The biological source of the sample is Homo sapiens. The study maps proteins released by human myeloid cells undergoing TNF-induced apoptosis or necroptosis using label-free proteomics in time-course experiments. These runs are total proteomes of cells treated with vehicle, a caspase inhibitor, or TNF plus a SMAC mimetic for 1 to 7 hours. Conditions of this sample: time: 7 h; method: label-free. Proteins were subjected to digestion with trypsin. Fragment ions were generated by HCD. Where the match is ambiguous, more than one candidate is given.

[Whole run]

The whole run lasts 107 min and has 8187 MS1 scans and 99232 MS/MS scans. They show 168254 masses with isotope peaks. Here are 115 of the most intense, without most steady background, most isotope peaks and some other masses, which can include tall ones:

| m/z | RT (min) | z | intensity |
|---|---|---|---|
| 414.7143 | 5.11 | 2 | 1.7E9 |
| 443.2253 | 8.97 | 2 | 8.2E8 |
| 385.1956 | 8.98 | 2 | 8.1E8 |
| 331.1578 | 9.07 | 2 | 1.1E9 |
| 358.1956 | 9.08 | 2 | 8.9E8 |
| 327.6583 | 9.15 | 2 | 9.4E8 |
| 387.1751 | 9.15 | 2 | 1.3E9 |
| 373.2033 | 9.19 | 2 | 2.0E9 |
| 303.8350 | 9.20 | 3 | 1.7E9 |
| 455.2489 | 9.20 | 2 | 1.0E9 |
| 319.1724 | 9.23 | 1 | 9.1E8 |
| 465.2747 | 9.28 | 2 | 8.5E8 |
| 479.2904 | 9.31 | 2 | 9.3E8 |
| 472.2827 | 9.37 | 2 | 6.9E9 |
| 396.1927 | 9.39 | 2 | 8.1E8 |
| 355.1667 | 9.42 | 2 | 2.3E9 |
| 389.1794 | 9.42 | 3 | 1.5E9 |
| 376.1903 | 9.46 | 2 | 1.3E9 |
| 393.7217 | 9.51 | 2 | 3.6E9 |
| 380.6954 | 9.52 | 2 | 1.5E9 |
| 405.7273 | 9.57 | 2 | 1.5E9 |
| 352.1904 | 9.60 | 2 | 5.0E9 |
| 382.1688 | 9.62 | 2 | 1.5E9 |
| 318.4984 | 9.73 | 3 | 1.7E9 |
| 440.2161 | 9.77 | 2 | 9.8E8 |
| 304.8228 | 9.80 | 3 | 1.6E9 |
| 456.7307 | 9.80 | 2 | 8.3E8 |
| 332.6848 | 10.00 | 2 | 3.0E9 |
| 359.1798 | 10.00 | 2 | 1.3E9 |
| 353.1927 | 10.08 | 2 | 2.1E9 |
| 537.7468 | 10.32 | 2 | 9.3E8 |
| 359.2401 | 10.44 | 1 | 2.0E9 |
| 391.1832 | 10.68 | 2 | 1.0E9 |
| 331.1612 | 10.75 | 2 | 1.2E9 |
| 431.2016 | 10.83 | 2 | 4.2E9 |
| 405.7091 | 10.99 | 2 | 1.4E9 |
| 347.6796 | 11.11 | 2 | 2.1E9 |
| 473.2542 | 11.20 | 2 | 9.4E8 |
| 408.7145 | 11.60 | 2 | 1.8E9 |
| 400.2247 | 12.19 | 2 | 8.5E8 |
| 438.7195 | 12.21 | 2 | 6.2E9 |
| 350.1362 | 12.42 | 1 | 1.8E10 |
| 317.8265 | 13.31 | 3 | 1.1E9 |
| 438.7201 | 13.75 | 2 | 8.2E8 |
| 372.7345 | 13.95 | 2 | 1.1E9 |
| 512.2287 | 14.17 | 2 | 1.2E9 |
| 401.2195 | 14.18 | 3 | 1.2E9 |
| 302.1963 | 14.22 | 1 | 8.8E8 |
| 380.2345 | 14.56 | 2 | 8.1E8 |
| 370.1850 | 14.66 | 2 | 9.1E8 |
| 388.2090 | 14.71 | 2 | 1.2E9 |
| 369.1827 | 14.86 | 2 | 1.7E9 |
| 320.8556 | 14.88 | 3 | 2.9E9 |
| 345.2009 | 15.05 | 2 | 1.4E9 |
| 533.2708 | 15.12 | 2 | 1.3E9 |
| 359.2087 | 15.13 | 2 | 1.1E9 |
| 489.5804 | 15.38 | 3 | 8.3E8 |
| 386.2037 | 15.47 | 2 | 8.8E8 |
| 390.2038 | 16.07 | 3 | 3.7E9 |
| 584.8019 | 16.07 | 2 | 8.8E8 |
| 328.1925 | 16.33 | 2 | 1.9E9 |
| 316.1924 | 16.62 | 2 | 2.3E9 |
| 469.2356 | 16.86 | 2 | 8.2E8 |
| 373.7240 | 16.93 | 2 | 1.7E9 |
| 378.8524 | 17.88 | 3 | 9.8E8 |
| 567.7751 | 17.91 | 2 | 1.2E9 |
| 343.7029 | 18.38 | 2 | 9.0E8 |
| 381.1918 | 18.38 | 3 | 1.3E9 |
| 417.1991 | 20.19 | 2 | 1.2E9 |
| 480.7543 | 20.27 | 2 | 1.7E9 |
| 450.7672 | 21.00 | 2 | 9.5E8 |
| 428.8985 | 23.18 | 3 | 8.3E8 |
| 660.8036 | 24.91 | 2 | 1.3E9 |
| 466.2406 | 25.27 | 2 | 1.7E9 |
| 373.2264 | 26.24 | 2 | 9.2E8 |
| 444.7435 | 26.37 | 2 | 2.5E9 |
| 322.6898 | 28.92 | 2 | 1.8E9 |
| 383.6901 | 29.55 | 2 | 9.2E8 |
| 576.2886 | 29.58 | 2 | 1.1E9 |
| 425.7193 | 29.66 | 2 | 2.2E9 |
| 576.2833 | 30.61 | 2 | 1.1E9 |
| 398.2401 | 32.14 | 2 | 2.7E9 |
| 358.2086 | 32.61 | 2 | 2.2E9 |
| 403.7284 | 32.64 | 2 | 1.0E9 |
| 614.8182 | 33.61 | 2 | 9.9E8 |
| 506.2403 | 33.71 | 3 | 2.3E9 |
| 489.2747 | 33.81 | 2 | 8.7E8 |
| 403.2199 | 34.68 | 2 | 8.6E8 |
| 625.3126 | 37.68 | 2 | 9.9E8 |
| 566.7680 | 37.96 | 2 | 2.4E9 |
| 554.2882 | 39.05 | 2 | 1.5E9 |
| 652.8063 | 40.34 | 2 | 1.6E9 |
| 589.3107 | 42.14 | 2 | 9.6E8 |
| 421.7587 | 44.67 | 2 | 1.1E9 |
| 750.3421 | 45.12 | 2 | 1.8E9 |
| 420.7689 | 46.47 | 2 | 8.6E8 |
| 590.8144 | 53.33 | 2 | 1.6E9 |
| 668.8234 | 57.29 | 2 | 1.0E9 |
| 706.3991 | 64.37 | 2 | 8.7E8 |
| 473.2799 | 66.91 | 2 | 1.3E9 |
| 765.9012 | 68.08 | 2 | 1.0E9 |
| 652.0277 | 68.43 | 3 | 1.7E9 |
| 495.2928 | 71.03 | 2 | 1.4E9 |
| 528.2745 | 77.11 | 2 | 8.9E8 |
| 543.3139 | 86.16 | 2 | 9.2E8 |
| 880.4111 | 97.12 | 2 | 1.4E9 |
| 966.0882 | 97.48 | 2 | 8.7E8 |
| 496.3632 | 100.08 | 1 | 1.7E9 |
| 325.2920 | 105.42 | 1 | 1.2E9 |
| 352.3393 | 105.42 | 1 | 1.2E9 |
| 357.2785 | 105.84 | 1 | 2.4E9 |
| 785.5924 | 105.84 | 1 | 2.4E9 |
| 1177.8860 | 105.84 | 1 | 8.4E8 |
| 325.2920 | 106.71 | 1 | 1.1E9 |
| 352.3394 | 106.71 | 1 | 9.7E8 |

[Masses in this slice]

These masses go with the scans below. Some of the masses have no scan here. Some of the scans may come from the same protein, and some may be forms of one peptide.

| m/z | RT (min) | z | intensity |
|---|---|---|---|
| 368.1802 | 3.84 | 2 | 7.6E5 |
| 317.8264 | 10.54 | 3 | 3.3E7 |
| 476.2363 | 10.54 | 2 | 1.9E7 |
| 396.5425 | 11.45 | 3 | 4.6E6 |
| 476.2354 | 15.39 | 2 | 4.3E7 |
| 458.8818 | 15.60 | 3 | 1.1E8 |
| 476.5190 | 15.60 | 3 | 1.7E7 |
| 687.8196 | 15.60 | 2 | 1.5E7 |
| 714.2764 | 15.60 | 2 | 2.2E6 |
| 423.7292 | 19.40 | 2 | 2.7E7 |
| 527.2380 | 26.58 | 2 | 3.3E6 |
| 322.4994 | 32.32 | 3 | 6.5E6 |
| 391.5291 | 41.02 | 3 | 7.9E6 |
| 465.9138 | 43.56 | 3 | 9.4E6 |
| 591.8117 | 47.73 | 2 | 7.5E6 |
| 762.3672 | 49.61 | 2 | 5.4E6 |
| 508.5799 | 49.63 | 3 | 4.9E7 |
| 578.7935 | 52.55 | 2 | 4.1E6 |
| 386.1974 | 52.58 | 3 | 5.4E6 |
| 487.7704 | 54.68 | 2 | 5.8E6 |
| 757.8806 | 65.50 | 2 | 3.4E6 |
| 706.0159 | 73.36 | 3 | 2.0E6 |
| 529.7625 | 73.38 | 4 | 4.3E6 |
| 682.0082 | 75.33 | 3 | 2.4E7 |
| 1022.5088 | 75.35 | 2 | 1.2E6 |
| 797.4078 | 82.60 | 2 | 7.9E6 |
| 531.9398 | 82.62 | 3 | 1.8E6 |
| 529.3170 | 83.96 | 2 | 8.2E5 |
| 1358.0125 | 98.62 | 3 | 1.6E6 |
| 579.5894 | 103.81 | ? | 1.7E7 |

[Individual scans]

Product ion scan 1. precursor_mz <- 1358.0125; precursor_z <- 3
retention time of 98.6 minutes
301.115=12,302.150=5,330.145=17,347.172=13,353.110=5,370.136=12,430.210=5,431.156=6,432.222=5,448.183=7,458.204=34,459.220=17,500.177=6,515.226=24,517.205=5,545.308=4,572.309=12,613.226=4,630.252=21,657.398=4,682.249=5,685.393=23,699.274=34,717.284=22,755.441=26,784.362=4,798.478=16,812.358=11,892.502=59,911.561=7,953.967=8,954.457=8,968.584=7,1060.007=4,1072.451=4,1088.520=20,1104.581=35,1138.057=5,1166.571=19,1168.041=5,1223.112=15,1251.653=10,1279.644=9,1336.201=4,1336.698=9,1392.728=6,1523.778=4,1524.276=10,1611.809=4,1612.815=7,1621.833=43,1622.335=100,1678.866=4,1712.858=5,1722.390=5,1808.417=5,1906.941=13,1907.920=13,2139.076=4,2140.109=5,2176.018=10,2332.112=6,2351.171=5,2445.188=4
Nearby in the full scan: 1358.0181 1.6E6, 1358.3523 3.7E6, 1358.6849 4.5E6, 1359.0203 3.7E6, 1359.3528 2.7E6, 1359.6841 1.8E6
Best candidate: [-17.0265]-QAFQGDSIPVFDLLILGVGPDGHTC[+57.0215]SLFPDHPLLQER
Reliability: very high, 99%
Protein: 6-phosphogluconolactonase (PGLS, O95336)
Fragment assignments:
ion	m/z
y3	432.22
y4	545.31
y6	755.44
y7	892.50
y9	1104.58
y10	1251.65
y13	1611.81
y14	1712.86
y16	1906.94
y16++	953.97
y18++	1060.01
y19	2176.02
y19++	1088.52
y20++	1138.06
y21	2332.11
y21++	1166.57
y22	2445.19
y22++	1223.11
y23++	1279.64
y24++	1336.20
y25++	1392.73
y27++	1523.78
y29++	1621.83
b3	330.15
b4	458.20
b5	515.23
b6	630.25
b7	717.28
y29-H2O++	1612.82
b6-NH3	613.23
b7-H2O	699.27
b8-H2O	812.36
b29-H2O++	1524.28
a3	302.15
a4	430.21
internal QGD	301.12
internal AFQ	347.17
internal FQGD	448.18
internal PVFDL	572.31
internal PVFDLL	685.39
y24++ 13C	1336.70
y29++ 13C	1622.34

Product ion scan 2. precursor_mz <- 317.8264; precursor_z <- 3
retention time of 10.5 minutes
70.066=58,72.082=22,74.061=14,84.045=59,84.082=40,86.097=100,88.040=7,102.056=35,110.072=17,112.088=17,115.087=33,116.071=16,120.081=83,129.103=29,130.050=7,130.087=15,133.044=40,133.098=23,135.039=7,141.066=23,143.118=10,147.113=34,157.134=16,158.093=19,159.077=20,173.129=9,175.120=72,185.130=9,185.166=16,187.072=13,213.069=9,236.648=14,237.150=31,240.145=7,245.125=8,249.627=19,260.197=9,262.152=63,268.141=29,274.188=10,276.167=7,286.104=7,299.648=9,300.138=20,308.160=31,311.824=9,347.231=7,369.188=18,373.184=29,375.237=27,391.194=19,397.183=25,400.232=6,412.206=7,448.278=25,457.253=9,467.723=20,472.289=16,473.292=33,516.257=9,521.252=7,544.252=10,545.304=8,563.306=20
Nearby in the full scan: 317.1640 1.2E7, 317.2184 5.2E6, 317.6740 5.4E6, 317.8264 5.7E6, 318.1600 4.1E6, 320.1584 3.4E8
Best candidate: QREFESR
Reliability: very high, 99%
Protein: Prelamin-A/C (LMNA, P02545)
Fragment assignments:
ion	m/z
y1	175.12
y2	262.15
y3	391.19
y6++	412.21
y1-NH3	158.09
y2-NH3	245.13
y3-H2O	373.18
b2-NH3	268.14
b3-NH3	397.18
b4-NH3	544.25
precursor-H2O+++	311.82
immonium E-H2O	84.05
immonium E	102.06
immonium R-NH3	112.09
immonium F	120.08

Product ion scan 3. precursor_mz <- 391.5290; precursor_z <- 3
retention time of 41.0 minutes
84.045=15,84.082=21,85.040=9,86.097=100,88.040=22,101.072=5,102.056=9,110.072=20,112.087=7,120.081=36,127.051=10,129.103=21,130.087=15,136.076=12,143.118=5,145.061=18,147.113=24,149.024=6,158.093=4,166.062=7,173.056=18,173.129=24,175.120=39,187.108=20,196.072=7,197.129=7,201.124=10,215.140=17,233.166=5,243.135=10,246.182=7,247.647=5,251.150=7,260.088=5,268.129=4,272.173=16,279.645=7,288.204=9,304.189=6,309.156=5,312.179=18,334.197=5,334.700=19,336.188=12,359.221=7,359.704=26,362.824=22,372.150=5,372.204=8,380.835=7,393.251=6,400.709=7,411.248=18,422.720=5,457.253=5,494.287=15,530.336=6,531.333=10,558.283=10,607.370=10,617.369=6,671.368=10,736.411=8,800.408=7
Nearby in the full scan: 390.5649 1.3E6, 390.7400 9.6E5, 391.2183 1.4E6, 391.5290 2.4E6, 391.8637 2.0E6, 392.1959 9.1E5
Best candidate: DGSLELM[+15.9949]VHR
Reliability: very high, 99%
Protein: Lysosomal alpha-mannosidase (MAN2B1, O00754)
Fragment assignments:
ion	m/z
y1	175.12
y2	312.18
y3	411.25
y4	558.28
y4++	279.65
y5	671.37
y5++	336.19
y6	800.41
y6++	400.71
y7++	457.25
b2	173.06
b3	260.09
y1-NH3	158.09
y4-CH4SO	494.29
y4-CH4SO++	247.65
y5-CH4SO	607.37
y5-CH4SO++	304.19
y6-CH4SO	736.41
a1	88.04
a2	145.06
immonium E-H2O	84.05
immonium L/I	86.10
immonium E	102.06
immonium H	110.07
immonium R-NH3	112.09

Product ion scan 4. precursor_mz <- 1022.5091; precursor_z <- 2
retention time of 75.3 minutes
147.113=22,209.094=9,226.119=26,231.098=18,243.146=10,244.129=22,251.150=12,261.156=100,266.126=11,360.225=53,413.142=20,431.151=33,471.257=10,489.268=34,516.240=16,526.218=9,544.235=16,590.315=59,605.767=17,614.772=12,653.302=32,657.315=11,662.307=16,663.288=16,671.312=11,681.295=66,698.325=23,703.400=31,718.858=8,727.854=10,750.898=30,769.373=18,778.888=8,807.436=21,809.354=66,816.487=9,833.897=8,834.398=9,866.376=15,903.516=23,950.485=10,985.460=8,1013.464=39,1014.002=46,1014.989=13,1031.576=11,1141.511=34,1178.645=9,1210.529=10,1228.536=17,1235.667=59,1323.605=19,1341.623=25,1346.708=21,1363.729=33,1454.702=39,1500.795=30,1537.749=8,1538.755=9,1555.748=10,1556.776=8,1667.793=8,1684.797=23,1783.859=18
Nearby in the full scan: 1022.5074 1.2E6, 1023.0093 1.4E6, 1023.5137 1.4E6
Best candidate: SGGGGDIHQGFQSLLTEVNK
Reliability: very high, 99%
Protein: Serpin B6 (SERPINB6, P35237)
Fragment assignments:
ion	m/z
y1	147.11
y2	261.16
y3	360.23
y4	489.27
y5	590.32
y6	703.40
y7	816.49
y8	903.52
y9	1031.58
y10	1178.65
y11	1235.67
y12	1363.73
y13	1500.80
y13++	750.90
y14++	807.44
y18++	950.49
b6	431.15
b7	544.24
b8	681.30
b9	809.35
b10	866.38
b12	1141.51
b13	1228.54
b13++	614.77
b14	1341.62
b14++	671.31
b15	1454.70
b15++	727.85
b16	1555.75
b17	1684.80
b18	1783.86
y2-H2O	243.15
y2-NH3	244.13
y4-H2O	471.26
y12-NH3	1346.71
b6-H2O	413.14
b8-H2O	663.29
b13-H2O	1210.53
b13-H2O++	605.77
b14-H2O	1323.61
b14-H2O++	662.31
b16-H2O	1537.75
b16-H2O++	769.37
b17-H2O++	833.90
a7	516.24
a8	653.30
precursor-NH3++	1014.00
internal TE	231.10
internal IH	251.15
internal HQ	266.13
b17-H2O++ 13C	834.40
b16-H2O 13C	1538.76

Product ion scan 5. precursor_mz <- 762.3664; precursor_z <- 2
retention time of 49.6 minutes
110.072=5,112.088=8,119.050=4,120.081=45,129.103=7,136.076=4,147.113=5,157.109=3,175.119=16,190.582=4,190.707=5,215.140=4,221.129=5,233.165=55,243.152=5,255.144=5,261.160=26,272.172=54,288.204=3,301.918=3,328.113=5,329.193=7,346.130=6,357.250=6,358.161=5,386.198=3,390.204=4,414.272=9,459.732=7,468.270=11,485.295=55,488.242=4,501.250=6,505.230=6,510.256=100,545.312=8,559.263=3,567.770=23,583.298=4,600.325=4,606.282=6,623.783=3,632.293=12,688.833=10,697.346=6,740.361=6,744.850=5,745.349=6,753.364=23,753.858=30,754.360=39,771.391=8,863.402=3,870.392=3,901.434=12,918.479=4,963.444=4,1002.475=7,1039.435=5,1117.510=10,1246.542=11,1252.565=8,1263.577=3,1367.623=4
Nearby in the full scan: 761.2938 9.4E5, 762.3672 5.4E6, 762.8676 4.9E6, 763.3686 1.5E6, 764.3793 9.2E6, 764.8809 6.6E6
Best candidate: FLEDTFGNDGRPR
Reliability: very high, 99%
Protein: Lysosomal alpha-mannosidase (MAN2B1, O00754)
Fragment assignments:
ion	m/z
y1	175.12
y2	272.17
y4	485.30
y5	600.33
y7	771.39
y7++	386.20
y8++	459.73
y9++	510.26
y10++	567.77
y11	1263.58
y11++	632.29
y12++	688.83
b2	261.16
b3	390.20
b4	505.23
b5	606.28
b9	1039.44
b11	1252.57
y1-H2O	157.11
y2-NH3	255.14
y4-NH3	468.27
y5-NH3	583.30
y6-NH3	697.35
y7-NH3	754.36
y8-NH3	901.43
y9-NH3	1002.48
y9-H2O++	501.25
y10-NH3	1117.51
y11-NH3	1246.54
y11-NH3++	623.78
b2-H2O	243.15
a2	233.17
precursor-H2O++	753.36
precursor-NH3++	753.86
internal LED	358.16
immonium R-NH3	112.09
immonium F	120.08

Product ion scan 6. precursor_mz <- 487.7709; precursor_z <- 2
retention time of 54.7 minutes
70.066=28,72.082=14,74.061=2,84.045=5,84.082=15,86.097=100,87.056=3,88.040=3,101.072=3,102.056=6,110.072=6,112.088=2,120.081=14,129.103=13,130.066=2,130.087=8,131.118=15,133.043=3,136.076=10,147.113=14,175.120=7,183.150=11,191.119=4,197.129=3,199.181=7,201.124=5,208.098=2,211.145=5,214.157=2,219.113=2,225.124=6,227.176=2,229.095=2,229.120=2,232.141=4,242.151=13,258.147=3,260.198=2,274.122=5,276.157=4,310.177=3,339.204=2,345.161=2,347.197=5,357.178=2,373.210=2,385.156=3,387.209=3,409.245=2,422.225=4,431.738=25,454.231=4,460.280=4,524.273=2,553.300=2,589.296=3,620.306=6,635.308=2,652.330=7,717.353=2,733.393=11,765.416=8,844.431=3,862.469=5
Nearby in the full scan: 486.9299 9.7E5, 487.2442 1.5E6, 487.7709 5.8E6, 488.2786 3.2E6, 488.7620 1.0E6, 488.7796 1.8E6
Best candidate: LQLC[+57.0215]LAEK
Reliability: very high, 99%
Protein: Tax1-binding protein 1 (TAX1BP1, Q86VP1)
Fragment assignments:
ion	m/z
y1	147.11
y2	276.16
y3	347.20
y4	460.28
y5	620.31
y6	733.39
b2	242.15
y1-H2O	129.10
y1-NH3	130.09
y2-H2O	258.15
y7-NH3	844.43
y7-H2O++	422.23
b2-NH3	225.12
a2	214.16
internal C[+57.0215]LA	345.16
internal LC[+57.0215]L	387.21
immonium E-H2O	84.05
immonium K-NH3	84.08
immonium L/I	86.10
immonium Q	101.07
immonium E	102.06
immonium C(cam)	133.04

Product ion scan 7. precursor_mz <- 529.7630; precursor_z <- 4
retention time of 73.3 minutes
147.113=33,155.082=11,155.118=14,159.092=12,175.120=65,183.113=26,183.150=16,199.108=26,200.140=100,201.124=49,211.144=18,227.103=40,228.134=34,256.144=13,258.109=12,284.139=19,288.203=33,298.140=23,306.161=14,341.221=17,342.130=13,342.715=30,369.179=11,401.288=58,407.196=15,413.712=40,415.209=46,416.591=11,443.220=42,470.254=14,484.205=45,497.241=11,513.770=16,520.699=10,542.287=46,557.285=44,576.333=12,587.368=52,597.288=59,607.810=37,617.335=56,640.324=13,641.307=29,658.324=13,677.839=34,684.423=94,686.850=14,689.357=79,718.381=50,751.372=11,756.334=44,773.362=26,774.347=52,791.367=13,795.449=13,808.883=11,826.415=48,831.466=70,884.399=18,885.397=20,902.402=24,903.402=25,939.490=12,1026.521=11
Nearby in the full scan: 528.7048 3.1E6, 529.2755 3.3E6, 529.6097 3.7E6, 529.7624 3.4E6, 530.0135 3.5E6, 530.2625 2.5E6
Best candidate: LPEAADFGTTSSLHFVHMR
Reliability: very high, 99%
Protein: G-rich sequence factor 1 (GRSF1, Q12849)
Fragment assignments:
ion	m/z
y1	175.12
y2	306.16
y3	443.22
y4	542.29
y5	689.36
y6	826.42
y6++	413.71
y7++	470.25
y8++	513.77
y9++	557.29
y10++	607.81
y12++	686.85
b2	211.14
b6	597.29
y12-H2O++	677.84
y13-H2O++	751.37
y14-H2O++	808.88
a2	183.15
internal AAD	258.11
internal PEA	298.14
internal PEAA	369.18
internal PEAAD	484.21
Likely co-fragmented peptide: NLLTPLMEK (2+), giving y1 147.11, b2 228.13, b3 341.22, y3 407.20, y5 617.34, y6 718.38, y7 831.47

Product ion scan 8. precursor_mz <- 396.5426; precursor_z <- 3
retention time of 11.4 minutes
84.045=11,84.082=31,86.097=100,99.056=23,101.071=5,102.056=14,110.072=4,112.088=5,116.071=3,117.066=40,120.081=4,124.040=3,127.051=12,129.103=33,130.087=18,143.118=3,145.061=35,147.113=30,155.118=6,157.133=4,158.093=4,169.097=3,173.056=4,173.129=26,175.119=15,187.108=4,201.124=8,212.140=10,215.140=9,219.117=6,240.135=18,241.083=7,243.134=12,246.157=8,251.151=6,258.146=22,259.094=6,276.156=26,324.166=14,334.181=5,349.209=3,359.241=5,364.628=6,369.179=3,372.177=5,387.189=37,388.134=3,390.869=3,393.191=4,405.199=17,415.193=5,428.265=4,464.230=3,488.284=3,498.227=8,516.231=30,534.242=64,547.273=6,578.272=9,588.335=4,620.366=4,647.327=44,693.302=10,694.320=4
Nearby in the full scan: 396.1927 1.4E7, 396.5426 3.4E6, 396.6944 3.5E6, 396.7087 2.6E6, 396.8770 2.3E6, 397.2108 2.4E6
Best candidate: RREEEELAR
Reliability: very high, 99%
Protein: GRB10-interacting GYF protein 2 (GIGYF2, Q6Y7W6)
Fragment assignments:
ion	m/z
y1	175.12
y2	246.16
y3	359.24
y4	488.28
b6++	415.19
y1-NH3	158.09
precursor-NH3+++	390.87
immonium E-H2O	84.05
immonium L/I	86.10
immonium E	102.06
immonium R-NH3	112.09
Likely co-fragmented peptide: GSLEEEK (2+), giving b2 145.06, y1 147.11, b3 258.15, y2 276.16, b4 387.19, y3 405.20, b5 516.23, y4 534.24, y5 647.33

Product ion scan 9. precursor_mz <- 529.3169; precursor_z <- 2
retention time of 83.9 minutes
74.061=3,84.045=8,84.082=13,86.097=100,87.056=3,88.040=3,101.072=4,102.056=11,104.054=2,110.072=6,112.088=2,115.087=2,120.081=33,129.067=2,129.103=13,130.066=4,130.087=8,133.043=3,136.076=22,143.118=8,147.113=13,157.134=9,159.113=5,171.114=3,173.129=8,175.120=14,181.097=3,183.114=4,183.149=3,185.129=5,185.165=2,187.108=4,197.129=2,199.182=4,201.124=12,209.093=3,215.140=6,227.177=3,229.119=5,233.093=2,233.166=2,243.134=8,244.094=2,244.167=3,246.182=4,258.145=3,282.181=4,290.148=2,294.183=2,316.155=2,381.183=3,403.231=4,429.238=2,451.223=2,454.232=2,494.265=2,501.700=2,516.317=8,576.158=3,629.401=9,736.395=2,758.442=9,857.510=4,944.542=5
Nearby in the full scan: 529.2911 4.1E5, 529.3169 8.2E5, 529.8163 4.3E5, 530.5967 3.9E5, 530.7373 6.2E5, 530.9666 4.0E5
Best candidate: LSVEILLDR
Reliability: very high, 99%
Protein: Phosphoinositide 3-kinase regulatory subunit 4 (PIK3R4, Q99570)
Fragment assignments:
ion	m/z
y1	175.12
y2	290.15
y3	403.23
y4	516.32
y5	629.40
y6	758.44
y7	857.51
y8	944.54
b2	201.12
b4	429.24
b2-H2O	183.11
b3-H2O	282.18
a2	173.13
internal SV-CO	159.11
internal SV	187.11
internal IL-CO	199.18
internal EI-CO	215.14
internal IL	227.18
internal VE	229.12
internal EI	243.13
immonium E-H2O	84.05
immonium L/I	86.10
immonium D	88.04
immonium E	102.06
immonium R-NH3	112.09

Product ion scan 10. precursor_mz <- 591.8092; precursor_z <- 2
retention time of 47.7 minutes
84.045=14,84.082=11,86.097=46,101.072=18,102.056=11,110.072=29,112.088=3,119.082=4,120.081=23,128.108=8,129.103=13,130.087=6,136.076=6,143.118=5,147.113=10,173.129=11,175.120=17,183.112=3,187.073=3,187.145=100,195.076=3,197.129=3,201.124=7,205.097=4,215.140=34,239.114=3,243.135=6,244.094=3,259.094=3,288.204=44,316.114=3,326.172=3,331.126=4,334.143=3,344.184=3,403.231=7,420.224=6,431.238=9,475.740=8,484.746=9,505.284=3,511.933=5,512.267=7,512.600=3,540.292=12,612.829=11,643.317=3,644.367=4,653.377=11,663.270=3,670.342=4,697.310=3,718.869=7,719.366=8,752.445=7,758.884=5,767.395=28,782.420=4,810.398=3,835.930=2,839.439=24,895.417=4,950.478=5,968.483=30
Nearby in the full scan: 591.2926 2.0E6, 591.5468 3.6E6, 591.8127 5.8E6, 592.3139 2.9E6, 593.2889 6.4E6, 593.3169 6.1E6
Best candidate: TLEGELHDLR
Reliability: very high, 99%
Protein: Prelamin-A/C (LMNA, P02545)
Fragment assignments:
ion	m/z
y1	175.12
y2	288.20
y3	403.23
y4	540.29
y5	653.38
y6	782.42
y7	839.44
y7++	420.22
y8	968.48
y8++	484.75
b2	215.14
b3	344.18
b8	895.42
y8-H2O	950.48
y8-H2O++	475.74
b2-H2O	197.13
b3-H2O	326.17
a2	187.15
internal EG	187.07
internal LE	243.14
internal EGE	316.11
immonium E-H2O	84.05
immonium L/I	86.10
immonium E	102.06
immonium H	110.07
immonium R-NH3	112.09

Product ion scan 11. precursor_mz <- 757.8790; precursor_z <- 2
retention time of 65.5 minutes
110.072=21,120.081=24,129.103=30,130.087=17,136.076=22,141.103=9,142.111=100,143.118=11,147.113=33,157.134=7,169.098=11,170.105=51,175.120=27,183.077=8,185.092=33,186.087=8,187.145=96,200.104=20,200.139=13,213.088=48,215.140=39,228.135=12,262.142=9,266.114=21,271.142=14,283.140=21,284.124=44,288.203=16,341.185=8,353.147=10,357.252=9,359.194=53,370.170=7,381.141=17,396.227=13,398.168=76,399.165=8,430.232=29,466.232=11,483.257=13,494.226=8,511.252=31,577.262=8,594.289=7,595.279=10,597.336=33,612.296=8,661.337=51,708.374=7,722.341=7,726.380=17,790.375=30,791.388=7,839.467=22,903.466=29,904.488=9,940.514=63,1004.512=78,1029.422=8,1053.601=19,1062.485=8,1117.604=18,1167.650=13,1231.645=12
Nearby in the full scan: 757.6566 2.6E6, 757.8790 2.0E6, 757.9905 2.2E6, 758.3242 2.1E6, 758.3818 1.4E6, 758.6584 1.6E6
Best candidate: DPANITLEPM[+15.9949]EIR
Reliability: very high, 98%
Protein: Lysosomal alpha-mannosidase (MAN2B1, O00754)
Fragment assignments:
ion	m/z
y1	175.12
y2	288.20
y5	661.34
y6	790.38
y7	903.47
y8	1004.51
y9	1117.60
y10	1231.65
b2	213.09
b3	284.12
b4	398.17
b5	511.25
b6	612.30
y5-CH4SO	597.34
y6-CH4SO	726.38
y7-CH4SO	839.47
y8-CH4SO	940.51
y9-CH4SO	1053.60
b3-H2O	266.11
b4-NH3	381.14
b5-NH3	494.23
b6-H2O	594.29
b6-NH3	595.28
a2	185.09
a4	370.17
a5	483.26
internal PAN	283.14
internal PANI	396.23

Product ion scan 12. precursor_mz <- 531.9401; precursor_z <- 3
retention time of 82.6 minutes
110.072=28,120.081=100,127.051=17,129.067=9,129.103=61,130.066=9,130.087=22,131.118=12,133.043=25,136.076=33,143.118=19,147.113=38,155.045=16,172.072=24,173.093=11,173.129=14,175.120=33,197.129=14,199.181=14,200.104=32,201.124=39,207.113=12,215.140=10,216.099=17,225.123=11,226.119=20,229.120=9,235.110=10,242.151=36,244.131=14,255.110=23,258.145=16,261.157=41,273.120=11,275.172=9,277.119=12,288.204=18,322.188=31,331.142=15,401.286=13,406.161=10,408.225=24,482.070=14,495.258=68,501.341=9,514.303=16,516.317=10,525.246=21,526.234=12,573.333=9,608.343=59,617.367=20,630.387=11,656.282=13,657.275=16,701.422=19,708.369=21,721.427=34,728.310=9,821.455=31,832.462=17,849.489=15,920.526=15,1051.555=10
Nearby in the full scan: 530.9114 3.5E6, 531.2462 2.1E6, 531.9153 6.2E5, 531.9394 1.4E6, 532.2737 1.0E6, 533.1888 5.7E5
Best candidate: GNTAAQMAQILSFNK
Reliability: very high, 99%
Protein: Serpin B6 (SERPINB6, P35237)
Fragment assignments:
ion	m/z
y1	147.11
y2	261.16
y3	408.23
y4	495.26
y5	608.34
y6	721.43
y7	849.49
y8	920.53
y9	1051.56
b2	172.07
b3	273.12
y1-H2O	129.10
y1-NH3	130.09
y2-NH3	244.13
y7-NH3	832.46
b2-NH3	155.05
b3-H2O	255.11
b6-H2O	525.25
b7-H2O	656.28
b8-NH3	728.31
internal TA	173.09
internal LS-CO	173.13
internal AQ	200.10
internal LS	201.12
internal SF-CO	207.11
internal NT	216.10
internal SF	235.11
internal QI	242.15
internal AQM	331.14
immonium F	120.08

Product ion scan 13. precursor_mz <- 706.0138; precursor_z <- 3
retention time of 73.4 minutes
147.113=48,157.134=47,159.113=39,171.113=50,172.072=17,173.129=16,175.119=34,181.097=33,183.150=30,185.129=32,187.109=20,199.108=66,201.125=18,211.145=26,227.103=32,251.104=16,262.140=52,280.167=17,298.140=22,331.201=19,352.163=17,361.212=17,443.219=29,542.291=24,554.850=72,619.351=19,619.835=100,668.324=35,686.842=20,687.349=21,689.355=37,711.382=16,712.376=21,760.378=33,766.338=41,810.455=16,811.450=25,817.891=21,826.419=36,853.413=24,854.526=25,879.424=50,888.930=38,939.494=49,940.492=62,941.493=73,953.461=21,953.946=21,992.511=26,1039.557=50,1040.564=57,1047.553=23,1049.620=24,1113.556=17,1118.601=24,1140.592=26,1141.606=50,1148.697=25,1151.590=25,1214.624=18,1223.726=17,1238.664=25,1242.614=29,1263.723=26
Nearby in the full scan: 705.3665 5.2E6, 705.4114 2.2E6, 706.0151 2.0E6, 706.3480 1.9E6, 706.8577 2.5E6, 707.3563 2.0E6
Same neutral mass as scan 7, at another charge and at about the same time. Recurring here: scan 7's b2, y1, y3, y4, y5, y6 and y12++.
Best candidate: LPEAADFGTTSSLHFVHMR
Reliability: very high, 99%
Protein: G-rich sequence factor 1 (GRSF1, Q12849)
Fragment assignments:
ion	m/z
y1	175.12
y3	443.22
y4	542.29
y5	689.36
y6	826.42
y7	939.49
y9	1113.56
y10	1214.62
y12++	686.84
y13++	760.38
y14++	817.89
y15++	853.41
y16++	888.93
y17++	953.46
y18+++	668.32
b2	211.15
a2	183.15
internal PEA	298.14
y12++ 13C	687.35

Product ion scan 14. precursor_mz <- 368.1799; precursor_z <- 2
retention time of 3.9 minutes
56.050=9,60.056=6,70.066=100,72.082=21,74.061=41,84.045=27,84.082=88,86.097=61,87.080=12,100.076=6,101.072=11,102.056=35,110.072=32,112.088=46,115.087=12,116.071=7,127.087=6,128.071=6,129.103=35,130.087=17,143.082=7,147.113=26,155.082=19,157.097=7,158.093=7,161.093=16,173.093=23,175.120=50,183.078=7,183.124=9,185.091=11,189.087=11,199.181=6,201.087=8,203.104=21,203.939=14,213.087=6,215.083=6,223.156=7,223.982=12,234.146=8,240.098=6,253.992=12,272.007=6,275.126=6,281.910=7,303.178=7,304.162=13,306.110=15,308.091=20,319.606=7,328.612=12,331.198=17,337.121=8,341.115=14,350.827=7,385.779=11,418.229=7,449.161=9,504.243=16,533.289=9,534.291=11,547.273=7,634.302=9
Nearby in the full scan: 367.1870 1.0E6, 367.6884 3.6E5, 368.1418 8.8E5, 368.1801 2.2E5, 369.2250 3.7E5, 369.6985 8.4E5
Best candidate: TSESPSK
Reliability: high, 90%
Fragment assignments:
ion	m/z
y1	147.11
y2	234.15
y3	331.20
y4	418.23
y5	547.27
y6	634.30
b2	189.09
y1-H2O	129.10
y1-NH3	130.09
a1	74.06
a2	161.09
immonium P	70.07
immonium E-H2O	84.05
immonium K-NH3	84.08
immonium E	102.06

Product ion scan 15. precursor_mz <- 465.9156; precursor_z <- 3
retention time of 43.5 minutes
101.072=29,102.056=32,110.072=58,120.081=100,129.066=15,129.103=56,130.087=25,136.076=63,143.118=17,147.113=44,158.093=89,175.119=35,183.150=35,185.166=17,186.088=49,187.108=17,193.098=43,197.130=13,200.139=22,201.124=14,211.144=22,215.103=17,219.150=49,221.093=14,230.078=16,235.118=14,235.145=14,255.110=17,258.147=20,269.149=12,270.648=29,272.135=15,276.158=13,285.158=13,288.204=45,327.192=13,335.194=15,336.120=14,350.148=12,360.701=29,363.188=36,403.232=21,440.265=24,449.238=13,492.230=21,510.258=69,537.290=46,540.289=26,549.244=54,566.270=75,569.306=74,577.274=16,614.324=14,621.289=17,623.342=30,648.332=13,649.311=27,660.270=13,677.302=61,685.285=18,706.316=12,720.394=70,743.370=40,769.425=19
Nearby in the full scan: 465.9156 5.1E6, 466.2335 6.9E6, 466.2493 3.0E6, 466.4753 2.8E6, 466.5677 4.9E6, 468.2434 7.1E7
Best candidate: [+57.0215]-RTLEGELHDLR
Reliability: very low, 30%
Alternatives: RTLE[+57.0215]GELHDLR, very low, 10%
Positional isomers that this scan does not fully resolve.
Protein: Prelamin-A/C (LMNA, P02545), if the peptide is right
Fragment assignments, taking the likeliest candidate:
ion	m/z
y1	175.12
y2	288.20
y3	403.23
y4	540.29
y4++	270.65
y5++	327.19
b2++	158.09
b5	614.32
b6	743.37
immonium E	102.06
immonium H	110.07

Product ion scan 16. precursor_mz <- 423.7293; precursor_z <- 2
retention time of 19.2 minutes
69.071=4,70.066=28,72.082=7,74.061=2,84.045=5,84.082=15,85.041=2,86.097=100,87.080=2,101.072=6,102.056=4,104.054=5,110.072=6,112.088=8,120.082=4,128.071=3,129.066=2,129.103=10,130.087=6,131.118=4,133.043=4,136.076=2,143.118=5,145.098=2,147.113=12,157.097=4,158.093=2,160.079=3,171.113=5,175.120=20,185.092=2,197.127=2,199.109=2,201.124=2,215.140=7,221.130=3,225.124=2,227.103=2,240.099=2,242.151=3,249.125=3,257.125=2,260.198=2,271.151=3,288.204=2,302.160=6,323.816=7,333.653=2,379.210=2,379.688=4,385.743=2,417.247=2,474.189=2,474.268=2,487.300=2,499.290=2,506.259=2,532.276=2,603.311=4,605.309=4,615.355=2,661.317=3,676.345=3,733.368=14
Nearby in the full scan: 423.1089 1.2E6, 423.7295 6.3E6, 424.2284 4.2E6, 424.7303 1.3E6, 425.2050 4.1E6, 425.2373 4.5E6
Best candidate: IGC[+57.0215]QQLK
Reliability: moderate, 70%
Alternatives: LQMGQAAK, very low, 5%
More than one sequence is compatible with the scan.
Protein: Tyrosine-protein phosphatase non-receptor type 7 (PTPN7, P35236) (or a close relative), if the peptide is right
Fragment assignments, taking the likeliest candidate:
ion	m/z
y1	147.11
y2	260.20
y5	676.35
y6	733.37
b2	171.11
y1-H2O	129.10
y1-NH3	130.09
y4-NH3	499.29
a2	143.12
immonium Q-NH3	84.05
immonium K-NH3	84.08
immonium L/I	86.10
immonium Q	101.07
immonium C(cam)	133.04

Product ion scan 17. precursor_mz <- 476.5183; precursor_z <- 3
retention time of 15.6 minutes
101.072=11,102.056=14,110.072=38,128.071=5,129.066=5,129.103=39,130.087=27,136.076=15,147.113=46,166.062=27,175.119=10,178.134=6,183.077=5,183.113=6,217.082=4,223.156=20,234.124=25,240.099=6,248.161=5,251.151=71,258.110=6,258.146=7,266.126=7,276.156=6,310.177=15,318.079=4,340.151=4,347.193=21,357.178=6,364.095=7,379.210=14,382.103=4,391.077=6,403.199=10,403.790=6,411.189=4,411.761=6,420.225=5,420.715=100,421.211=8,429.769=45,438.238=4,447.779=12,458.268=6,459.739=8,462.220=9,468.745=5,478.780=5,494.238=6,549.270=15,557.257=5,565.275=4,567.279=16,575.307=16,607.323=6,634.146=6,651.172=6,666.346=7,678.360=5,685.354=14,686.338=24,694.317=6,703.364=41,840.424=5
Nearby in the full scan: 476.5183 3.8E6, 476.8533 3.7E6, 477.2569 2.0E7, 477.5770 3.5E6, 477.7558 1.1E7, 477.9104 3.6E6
Best candidate: AQHEDQVEQYK with an iron(III) ion in place of three protons (+52.911 Da) (unlocalised)
Reliability: high, 90%
Protein: Prelamin-A/C (LMNA, P02545)
Fragment assignments:
ion	m/z
y1	147.11
y2	310.18
y3	438.24
y4	567.28
y5	666.35
b5	634.15
y1-H2O	129.10
y1-NH3	130.09
y3-H2O	420.23
y3-NH3	421.21
y4-H2O	549.27
b2-NH3	183.08
internal QVE	357.18
immonium Q	101.07
immonium E	102.06
immonium H	110.07
immonium Y	136.08

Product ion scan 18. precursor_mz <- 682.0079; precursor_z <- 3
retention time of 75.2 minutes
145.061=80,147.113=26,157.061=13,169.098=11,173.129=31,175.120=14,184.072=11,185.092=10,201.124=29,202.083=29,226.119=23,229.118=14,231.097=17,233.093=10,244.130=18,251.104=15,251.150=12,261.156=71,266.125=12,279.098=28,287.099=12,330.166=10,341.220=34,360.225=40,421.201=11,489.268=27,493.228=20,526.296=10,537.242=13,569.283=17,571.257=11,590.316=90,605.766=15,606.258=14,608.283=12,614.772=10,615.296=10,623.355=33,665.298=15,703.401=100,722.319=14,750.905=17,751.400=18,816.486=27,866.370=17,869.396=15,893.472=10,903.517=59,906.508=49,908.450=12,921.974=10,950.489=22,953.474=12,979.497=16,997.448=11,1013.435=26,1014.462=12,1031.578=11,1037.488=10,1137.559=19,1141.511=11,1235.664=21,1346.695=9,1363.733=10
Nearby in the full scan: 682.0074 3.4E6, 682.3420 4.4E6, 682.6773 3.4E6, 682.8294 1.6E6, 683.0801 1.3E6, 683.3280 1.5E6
Same neutral mass as scan 4, in a different charge state and at about the same time. Shared peaks include scan 4's y5, y6, y7, y8, y9, y11, y12 and y18++.
Best candidate: SGGGGDIHQGFQSLLTEVNK
Reliability: very high, 99%
Protein: Serpin B6 (SERPINB6, P35237)
Fragment assignments:
ion	m/z
y1	147.11
y2	261.16
y3	360.23
y4	489.27
y5	590.32
y6	703.40
y7	816.49
y8	903.52
y9	1031.58
y11	1235.66
y12	1363.73
y17++	921.97
y18++	950.49
b2	145.06
b3	202.08
b10	866.37
b12	1141.51
b12++	571.26
b13++	614.77
y2-NH3	244.13
y12-NH3	1346.70
b3-H2O	184.07
b13-H2O++	605.77
b13-NH3++	606.26
internal SL-CO	173.13
internal SL	201.12
internal DI	229.12
internal TE	231.10
internal IH	251.15
internal HQ	266.13
internal GGGD	287.10
internal TEV	330.17

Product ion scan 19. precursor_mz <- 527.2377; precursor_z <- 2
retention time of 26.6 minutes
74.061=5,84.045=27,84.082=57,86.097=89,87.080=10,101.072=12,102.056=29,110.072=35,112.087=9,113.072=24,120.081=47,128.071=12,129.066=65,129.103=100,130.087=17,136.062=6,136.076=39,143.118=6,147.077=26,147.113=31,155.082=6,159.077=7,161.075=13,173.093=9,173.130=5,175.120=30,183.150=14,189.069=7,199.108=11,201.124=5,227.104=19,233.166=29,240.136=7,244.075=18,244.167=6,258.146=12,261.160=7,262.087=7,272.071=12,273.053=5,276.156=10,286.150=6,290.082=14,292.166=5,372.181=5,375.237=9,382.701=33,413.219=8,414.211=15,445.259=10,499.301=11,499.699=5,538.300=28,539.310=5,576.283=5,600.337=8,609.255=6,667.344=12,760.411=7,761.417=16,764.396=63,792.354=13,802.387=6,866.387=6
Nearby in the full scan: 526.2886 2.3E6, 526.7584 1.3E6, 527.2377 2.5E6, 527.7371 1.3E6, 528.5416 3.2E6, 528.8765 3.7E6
Best candidate: EC[+57.0215]PEYTVR
Reliability: very high, 99%
Protein: Tyrosine-protein phosphatase non-receptor type 7 (PTPN7, P35236)
Fragment assignments:
ion	m/z
y1	175.12
y3	375.24
y4	538.30
y5	667.34
y6	764.40
y6++	382.70
b2	290.08
b2-H2O	272.07
a1	102.06
a2	262.09
immonium T	74.06
immonium E-H2O	84.05
immonium R-NH3	112.09
immonium Y	136.08

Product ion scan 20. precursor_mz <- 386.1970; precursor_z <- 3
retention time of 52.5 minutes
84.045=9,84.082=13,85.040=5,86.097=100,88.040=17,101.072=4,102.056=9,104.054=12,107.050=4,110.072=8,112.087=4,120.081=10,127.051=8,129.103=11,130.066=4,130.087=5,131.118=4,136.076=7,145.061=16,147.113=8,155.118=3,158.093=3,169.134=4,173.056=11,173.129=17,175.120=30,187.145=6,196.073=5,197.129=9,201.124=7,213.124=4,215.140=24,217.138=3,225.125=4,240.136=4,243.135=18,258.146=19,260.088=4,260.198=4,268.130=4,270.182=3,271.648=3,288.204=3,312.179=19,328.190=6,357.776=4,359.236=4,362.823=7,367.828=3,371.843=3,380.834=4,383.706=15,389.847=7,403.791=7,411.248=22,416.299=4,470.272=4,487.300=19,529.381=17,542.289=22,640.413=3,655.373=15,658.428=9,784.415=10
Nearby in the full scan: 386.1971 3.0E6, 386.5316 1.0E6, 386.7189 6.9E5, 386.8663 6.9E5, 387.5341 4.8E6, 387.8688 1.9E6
Relative to scan 3, the neutral mass is about 16.00 Da lighter. Recurring here: scan 3's b2, b3, y1, y2 and y3. Shifted by that mass, divided by the ion's charge: that scan's y4 to 542.29, y4++ to 271.65, y5 to 655.37, y5++ to 328.19, y6 to 784.42.
Best candidate: DGSLELMVHR
Reliability: very high, 99%
Protein: Lysosomal alpha-mannosidase (MAN2B1, O00754)
Fragment assignments:
ion	m/z
y1	175.12
y2	312.18
y3	411.25
y4	542.29
y4++	271.65
y5	655.37
y5++	328.19
y6	784.42
b2	173.06
b3	260.09
y1-NH3	158.09
y6-H2O++	383.71
a1	88.04
a2	145.06
internal SL-CO	173.13
internal SL	201.12
internal LE-CO	215.14
internal LE-H2O	225.13
internal GSL-H2O	240.14
internal LE	243.14
internal GSL	258.15
immonium E-H2O	84.05
immonium L/I	86.10
immonium E	102.06
immonium M	104.05
immonium H	110.07
immonium R-NH3	112.09

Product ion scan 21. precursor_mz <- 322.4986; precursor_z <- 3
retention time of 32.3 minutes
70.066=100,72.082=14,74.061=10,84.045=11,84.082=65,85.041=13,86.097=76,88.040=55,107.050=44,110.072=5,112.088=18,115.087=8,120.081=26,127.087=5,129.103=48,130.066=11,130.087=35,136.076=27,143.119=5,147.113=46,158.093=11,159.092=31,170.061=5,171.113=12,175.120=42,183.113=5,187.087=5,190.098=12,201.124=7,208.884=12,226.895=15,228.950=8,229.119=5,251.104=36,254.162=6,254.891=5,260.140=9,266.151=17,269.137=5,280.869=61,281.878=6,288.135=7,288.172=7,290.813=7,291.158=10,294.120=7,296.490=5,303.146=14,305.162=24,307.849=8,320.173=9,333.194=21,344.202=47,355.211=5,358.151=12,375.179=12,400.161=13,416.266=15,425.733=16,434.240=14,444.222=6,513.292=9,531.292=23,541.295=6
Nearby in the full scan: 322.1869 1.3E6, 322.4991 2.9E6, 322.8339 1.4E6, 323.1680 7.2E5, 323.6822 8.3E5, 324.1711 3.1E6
Best candidate: DYRPTWK
Reliability: very high, 99%
Protein: Lysosomal alpha-mannosidase (MAN2B1, O00754)
Fragment assignments:
ion	m/z
y1	147.11
y1++	74.06
y2	333.19
y3	434.24
y4	531.29
y4++	266.15
y5++	344.20
y6++	425.73
y1-H2O	129.10
y1-NH3	130.09
a1	88.04
a2	251.10
internal RPT	355.21
immonium P	70.07
immonium K-NH3	84.08
immonium R-NH3	112.09
immonium Y	136.08
immonium W	159.09

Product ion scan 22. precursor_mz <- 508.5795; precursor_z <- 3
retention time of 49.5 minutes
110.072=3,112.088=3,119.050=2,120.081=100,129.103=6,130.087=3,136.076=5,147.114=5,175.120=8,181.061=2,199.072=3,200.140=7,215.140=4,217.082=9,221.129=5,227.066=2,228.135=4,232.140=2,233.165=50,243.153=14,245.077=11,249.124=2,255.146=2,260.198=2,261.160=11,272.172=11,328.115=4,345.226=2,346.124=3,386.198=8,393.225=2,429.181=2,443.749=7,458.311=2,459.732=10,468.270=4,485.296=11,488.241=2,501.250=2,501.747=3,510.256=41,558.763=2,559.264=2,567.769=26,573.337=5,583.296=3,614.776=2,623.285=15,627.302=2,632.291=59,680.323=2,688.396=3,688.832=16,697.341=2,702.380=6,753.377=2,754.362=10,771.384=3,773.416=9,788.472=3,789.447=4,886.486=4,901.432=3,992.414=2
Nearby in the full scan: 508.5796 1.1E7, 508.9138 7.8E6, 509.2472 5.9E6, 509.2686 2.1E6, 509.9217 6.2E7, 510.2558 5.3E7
Same neutral mass as scan 5, in a different charge state and at about the same time. Recurring here: that scan's y4, y7, y7++, y8++, y9++, y10++, y11++ and y12++.
Best candidate: FLEDTFGNDGRPR
Reliability: very high, 99%
Protein: Lysosomal alpha-mannosidase (MAN2B1, O00754)
Fragment assignments:
ion	m/z
y1	175.12
y2	272.17
y4	485.30
y4++	243.15
y7	771.38
y7++	386.20
y8++	459.73
y9++	510.26
y10++	567.77
y11++	632.29
y12++	688.83
b2	261.16
y2-NH3	255.15
y4-NH3	468.27
y5-NH3	583.30
y6-NH3	697.34
y7-H2O	753.38
y7-NH3	754.36
y8-NH3	901.43
y9-H2O++	501.25
y9-NH3++	501.75
y10-H2O++	558.76
y11-H2O++	623.29
y12-NH3++	680.32
a2	233.17
internal DT-H2O	199.07
internal DT	217.08
internal TF-CO	221.13
internal TF	249.12
internal EDT-H2O	328.12
internal EDT	346.12
immonium R-NH3	112.09
immonium F	120.08
y10-H2O++ 13C	559.26
Likely co-fragmented peptide: DEAEDLLGR (2+), giving y2 232.14, b2 245.08, y3 345.23, y4 458.31, y5 573.34, y6 702.38, y7 773.42

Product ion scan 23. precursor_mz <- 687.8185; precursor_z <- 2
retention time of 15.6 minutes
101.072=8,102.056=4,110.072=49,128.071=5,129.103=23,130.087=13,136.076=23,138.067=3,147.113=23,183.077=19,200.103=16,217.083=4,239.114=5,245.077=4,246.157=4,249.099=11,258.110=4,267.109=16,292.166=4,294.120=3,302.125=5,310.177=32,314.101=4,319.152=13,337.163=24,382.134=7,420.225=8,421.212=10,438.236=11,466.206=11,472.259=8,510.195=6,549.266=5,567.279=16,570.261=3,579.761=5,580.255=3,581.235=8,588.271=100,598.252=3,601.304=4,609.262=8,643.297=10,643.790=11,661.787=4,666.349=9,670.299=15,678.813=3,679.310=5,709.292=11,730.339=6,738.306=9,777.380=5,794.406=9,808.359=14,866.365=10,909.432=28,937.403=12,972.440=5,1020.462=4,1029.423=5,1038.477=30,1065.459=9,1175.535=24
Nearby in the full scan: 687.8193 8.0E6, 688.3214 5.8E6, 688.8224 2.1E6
Compared with scan 17, this peptide measures about 52.91 Da lighter. Recurring here: scan 17's y1, y2, y3, y4 and y5. Moved by the same mass: that scan's b5 to 581.24.
Best candidate: AQHEDQVEQYK
Reliability: very high, 99%
Protein: Prelamin-A/C (LMNA, P02545)
Fragment assignments:
ion	m/z
y1	147.11
y2	310.18
y3	438.24
y4	567.28
y5	666.35
y6	794.41
y7	909.43
y8	1038.48
y9	1175.54
y9++	588.27
b2	200.10
b3	337.16
b4	466.21
b5	581.24
b6	709.29
b7	808.36
b8	937.40
b9	1065.46
y1-H2O	129.10
y1-NH3	130.09
y2-H2O	292.17
y3-H2O	420.23
y3-NH3	421.21
y4-H2O	549.27
y6-NH3	777.38
y8-H2O	1020.46
y9-NH3++	579.76
y10-H2O++	643.30
y10-NH3++	643.79
b2-NH3	183.08
b3-H2O	319.15
precursor-H2O++	678.81
precursor-NH3++	679.31
internal ED-CO	217.08
internal HE-CO	239.11
internal ED	245.08
internal HE-H2O	249.10
internal EQ	258.11
internal HE	267.11
internal HED	382.13
internal QHED	510.20
immonium Q	101.07
immonium E	102.06
immonium H	110.07
immonium Y	136.08

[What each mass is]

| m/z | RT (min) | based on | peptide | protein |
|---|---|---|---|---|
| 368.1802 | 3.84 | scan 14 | TSESPSK | - |
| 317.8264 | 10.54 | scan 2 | QREFESR | LMNA |
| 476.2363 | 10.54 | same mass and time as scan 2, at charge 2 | QREFESR | LMNA |
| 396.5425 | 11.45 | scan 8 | RREEEELAR | GIGYF2 |
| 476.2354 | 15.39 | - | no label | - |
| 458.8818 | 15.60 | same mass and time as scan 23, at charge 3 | AQHEDQVEQYK | LMNA |
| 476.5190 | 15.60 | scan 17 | AQHEDQVEQYK plus an iron(III) ion in place of three protons (+52.911 Da), site not determined | LMNA |
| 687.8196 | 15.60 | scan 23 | AQHEDQVEQYK | LMNA |
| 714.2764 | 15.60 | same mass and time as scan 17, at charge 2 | AQHEDQVEQYK plus an iron(III) ion in place of three protons (+52.911 Da), site not determined | LMNA |
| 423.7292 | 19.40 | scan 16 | IGC[+57.0215]QQLK (uncertain) | PTPN7 (or a close relative), if the peptide is right |
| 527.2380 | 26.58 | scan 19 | EC[+57.0215]PEYTVR | PTPN7 |
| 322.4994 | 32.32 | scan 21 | DYRPTWK | MAN2B1 |
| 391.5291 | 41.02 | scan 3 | DGSLELM[+15.9949]VHR | MAN2B1 |
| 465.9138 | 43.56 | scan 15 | [+57.0215]-RTLEGELHDLR (only a guess) | LMNA, if the peptide is right |
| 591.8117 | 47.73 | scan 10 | TLEGELHDLR | LMNA |
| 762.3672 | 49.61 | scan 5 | FLEDTFGNDGRPR | MAN2B1 |
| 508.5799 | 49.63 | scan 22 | FLEDTFGNDGRPR | MAN2B1 |
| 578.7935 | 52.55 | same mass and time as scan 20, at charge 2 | DGSLELMVHR | MAN2B1 |
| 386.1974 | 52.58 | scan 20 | DGSLELMVHR | MAN2B1 |
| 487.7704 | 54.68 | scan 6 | LQLC[+57.0215]LAEK | TAX1BP1 |
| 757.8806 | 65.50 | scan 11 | DPANITLEPM[+15.9949]EIR | MAN2B1 |
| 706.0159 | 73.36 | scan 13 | LPEAADFGTTSSLHFVHMR | GRSF1 |
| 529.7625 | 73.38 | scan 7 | LPEAADFGTTSSLHFVHMR | GRSF1 |
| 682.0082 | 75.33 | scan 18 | SGGGGDIHQGFQSLLTEVNK | SERPINB6 |
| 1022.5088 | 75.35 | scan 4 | SGGGGDIHQGFQSLLTEVNK | SERPINB6 |
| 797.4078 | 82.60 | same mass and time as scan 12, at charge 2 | GNTAAQMAQILSFNK | SERPINB6 |
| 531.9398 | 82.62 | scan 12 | GNTAAQMAQILSFNK | SERPINB6 |
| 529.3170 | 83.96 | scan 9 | LSVEILLDR | PIK3R4 |
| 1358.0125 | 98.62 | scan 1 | [-17.0265]-QAFQGDSIPVFDLLILGVGPDGHTC[+57.0215]SLFPDHPLLQER | PGLS |
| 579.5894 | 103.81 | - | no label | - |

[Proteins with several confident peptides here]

- Scans 2, 10, 17 and 23: 3 peptides of Prelamin-A/C (LMNA, P02545). These scans cover residues 157-166, 234-240 and 250-260 of its 664 residues. Scan 15 may belong here too.
- Scans 3, 5, 11, 20, 21 and 22: 4 peptides of Lysosomal alpha-mannosidase (MAN2B1, O00754). These scans cover residues 178-190, 758-764, 806-815 and 986-998 of its 1011 residues.
- Scans 4, 12 and 18: 2 peptides of Serpin B6 (SERPINB6, P35237). These scans cover residues 47-81 of its 376 residues.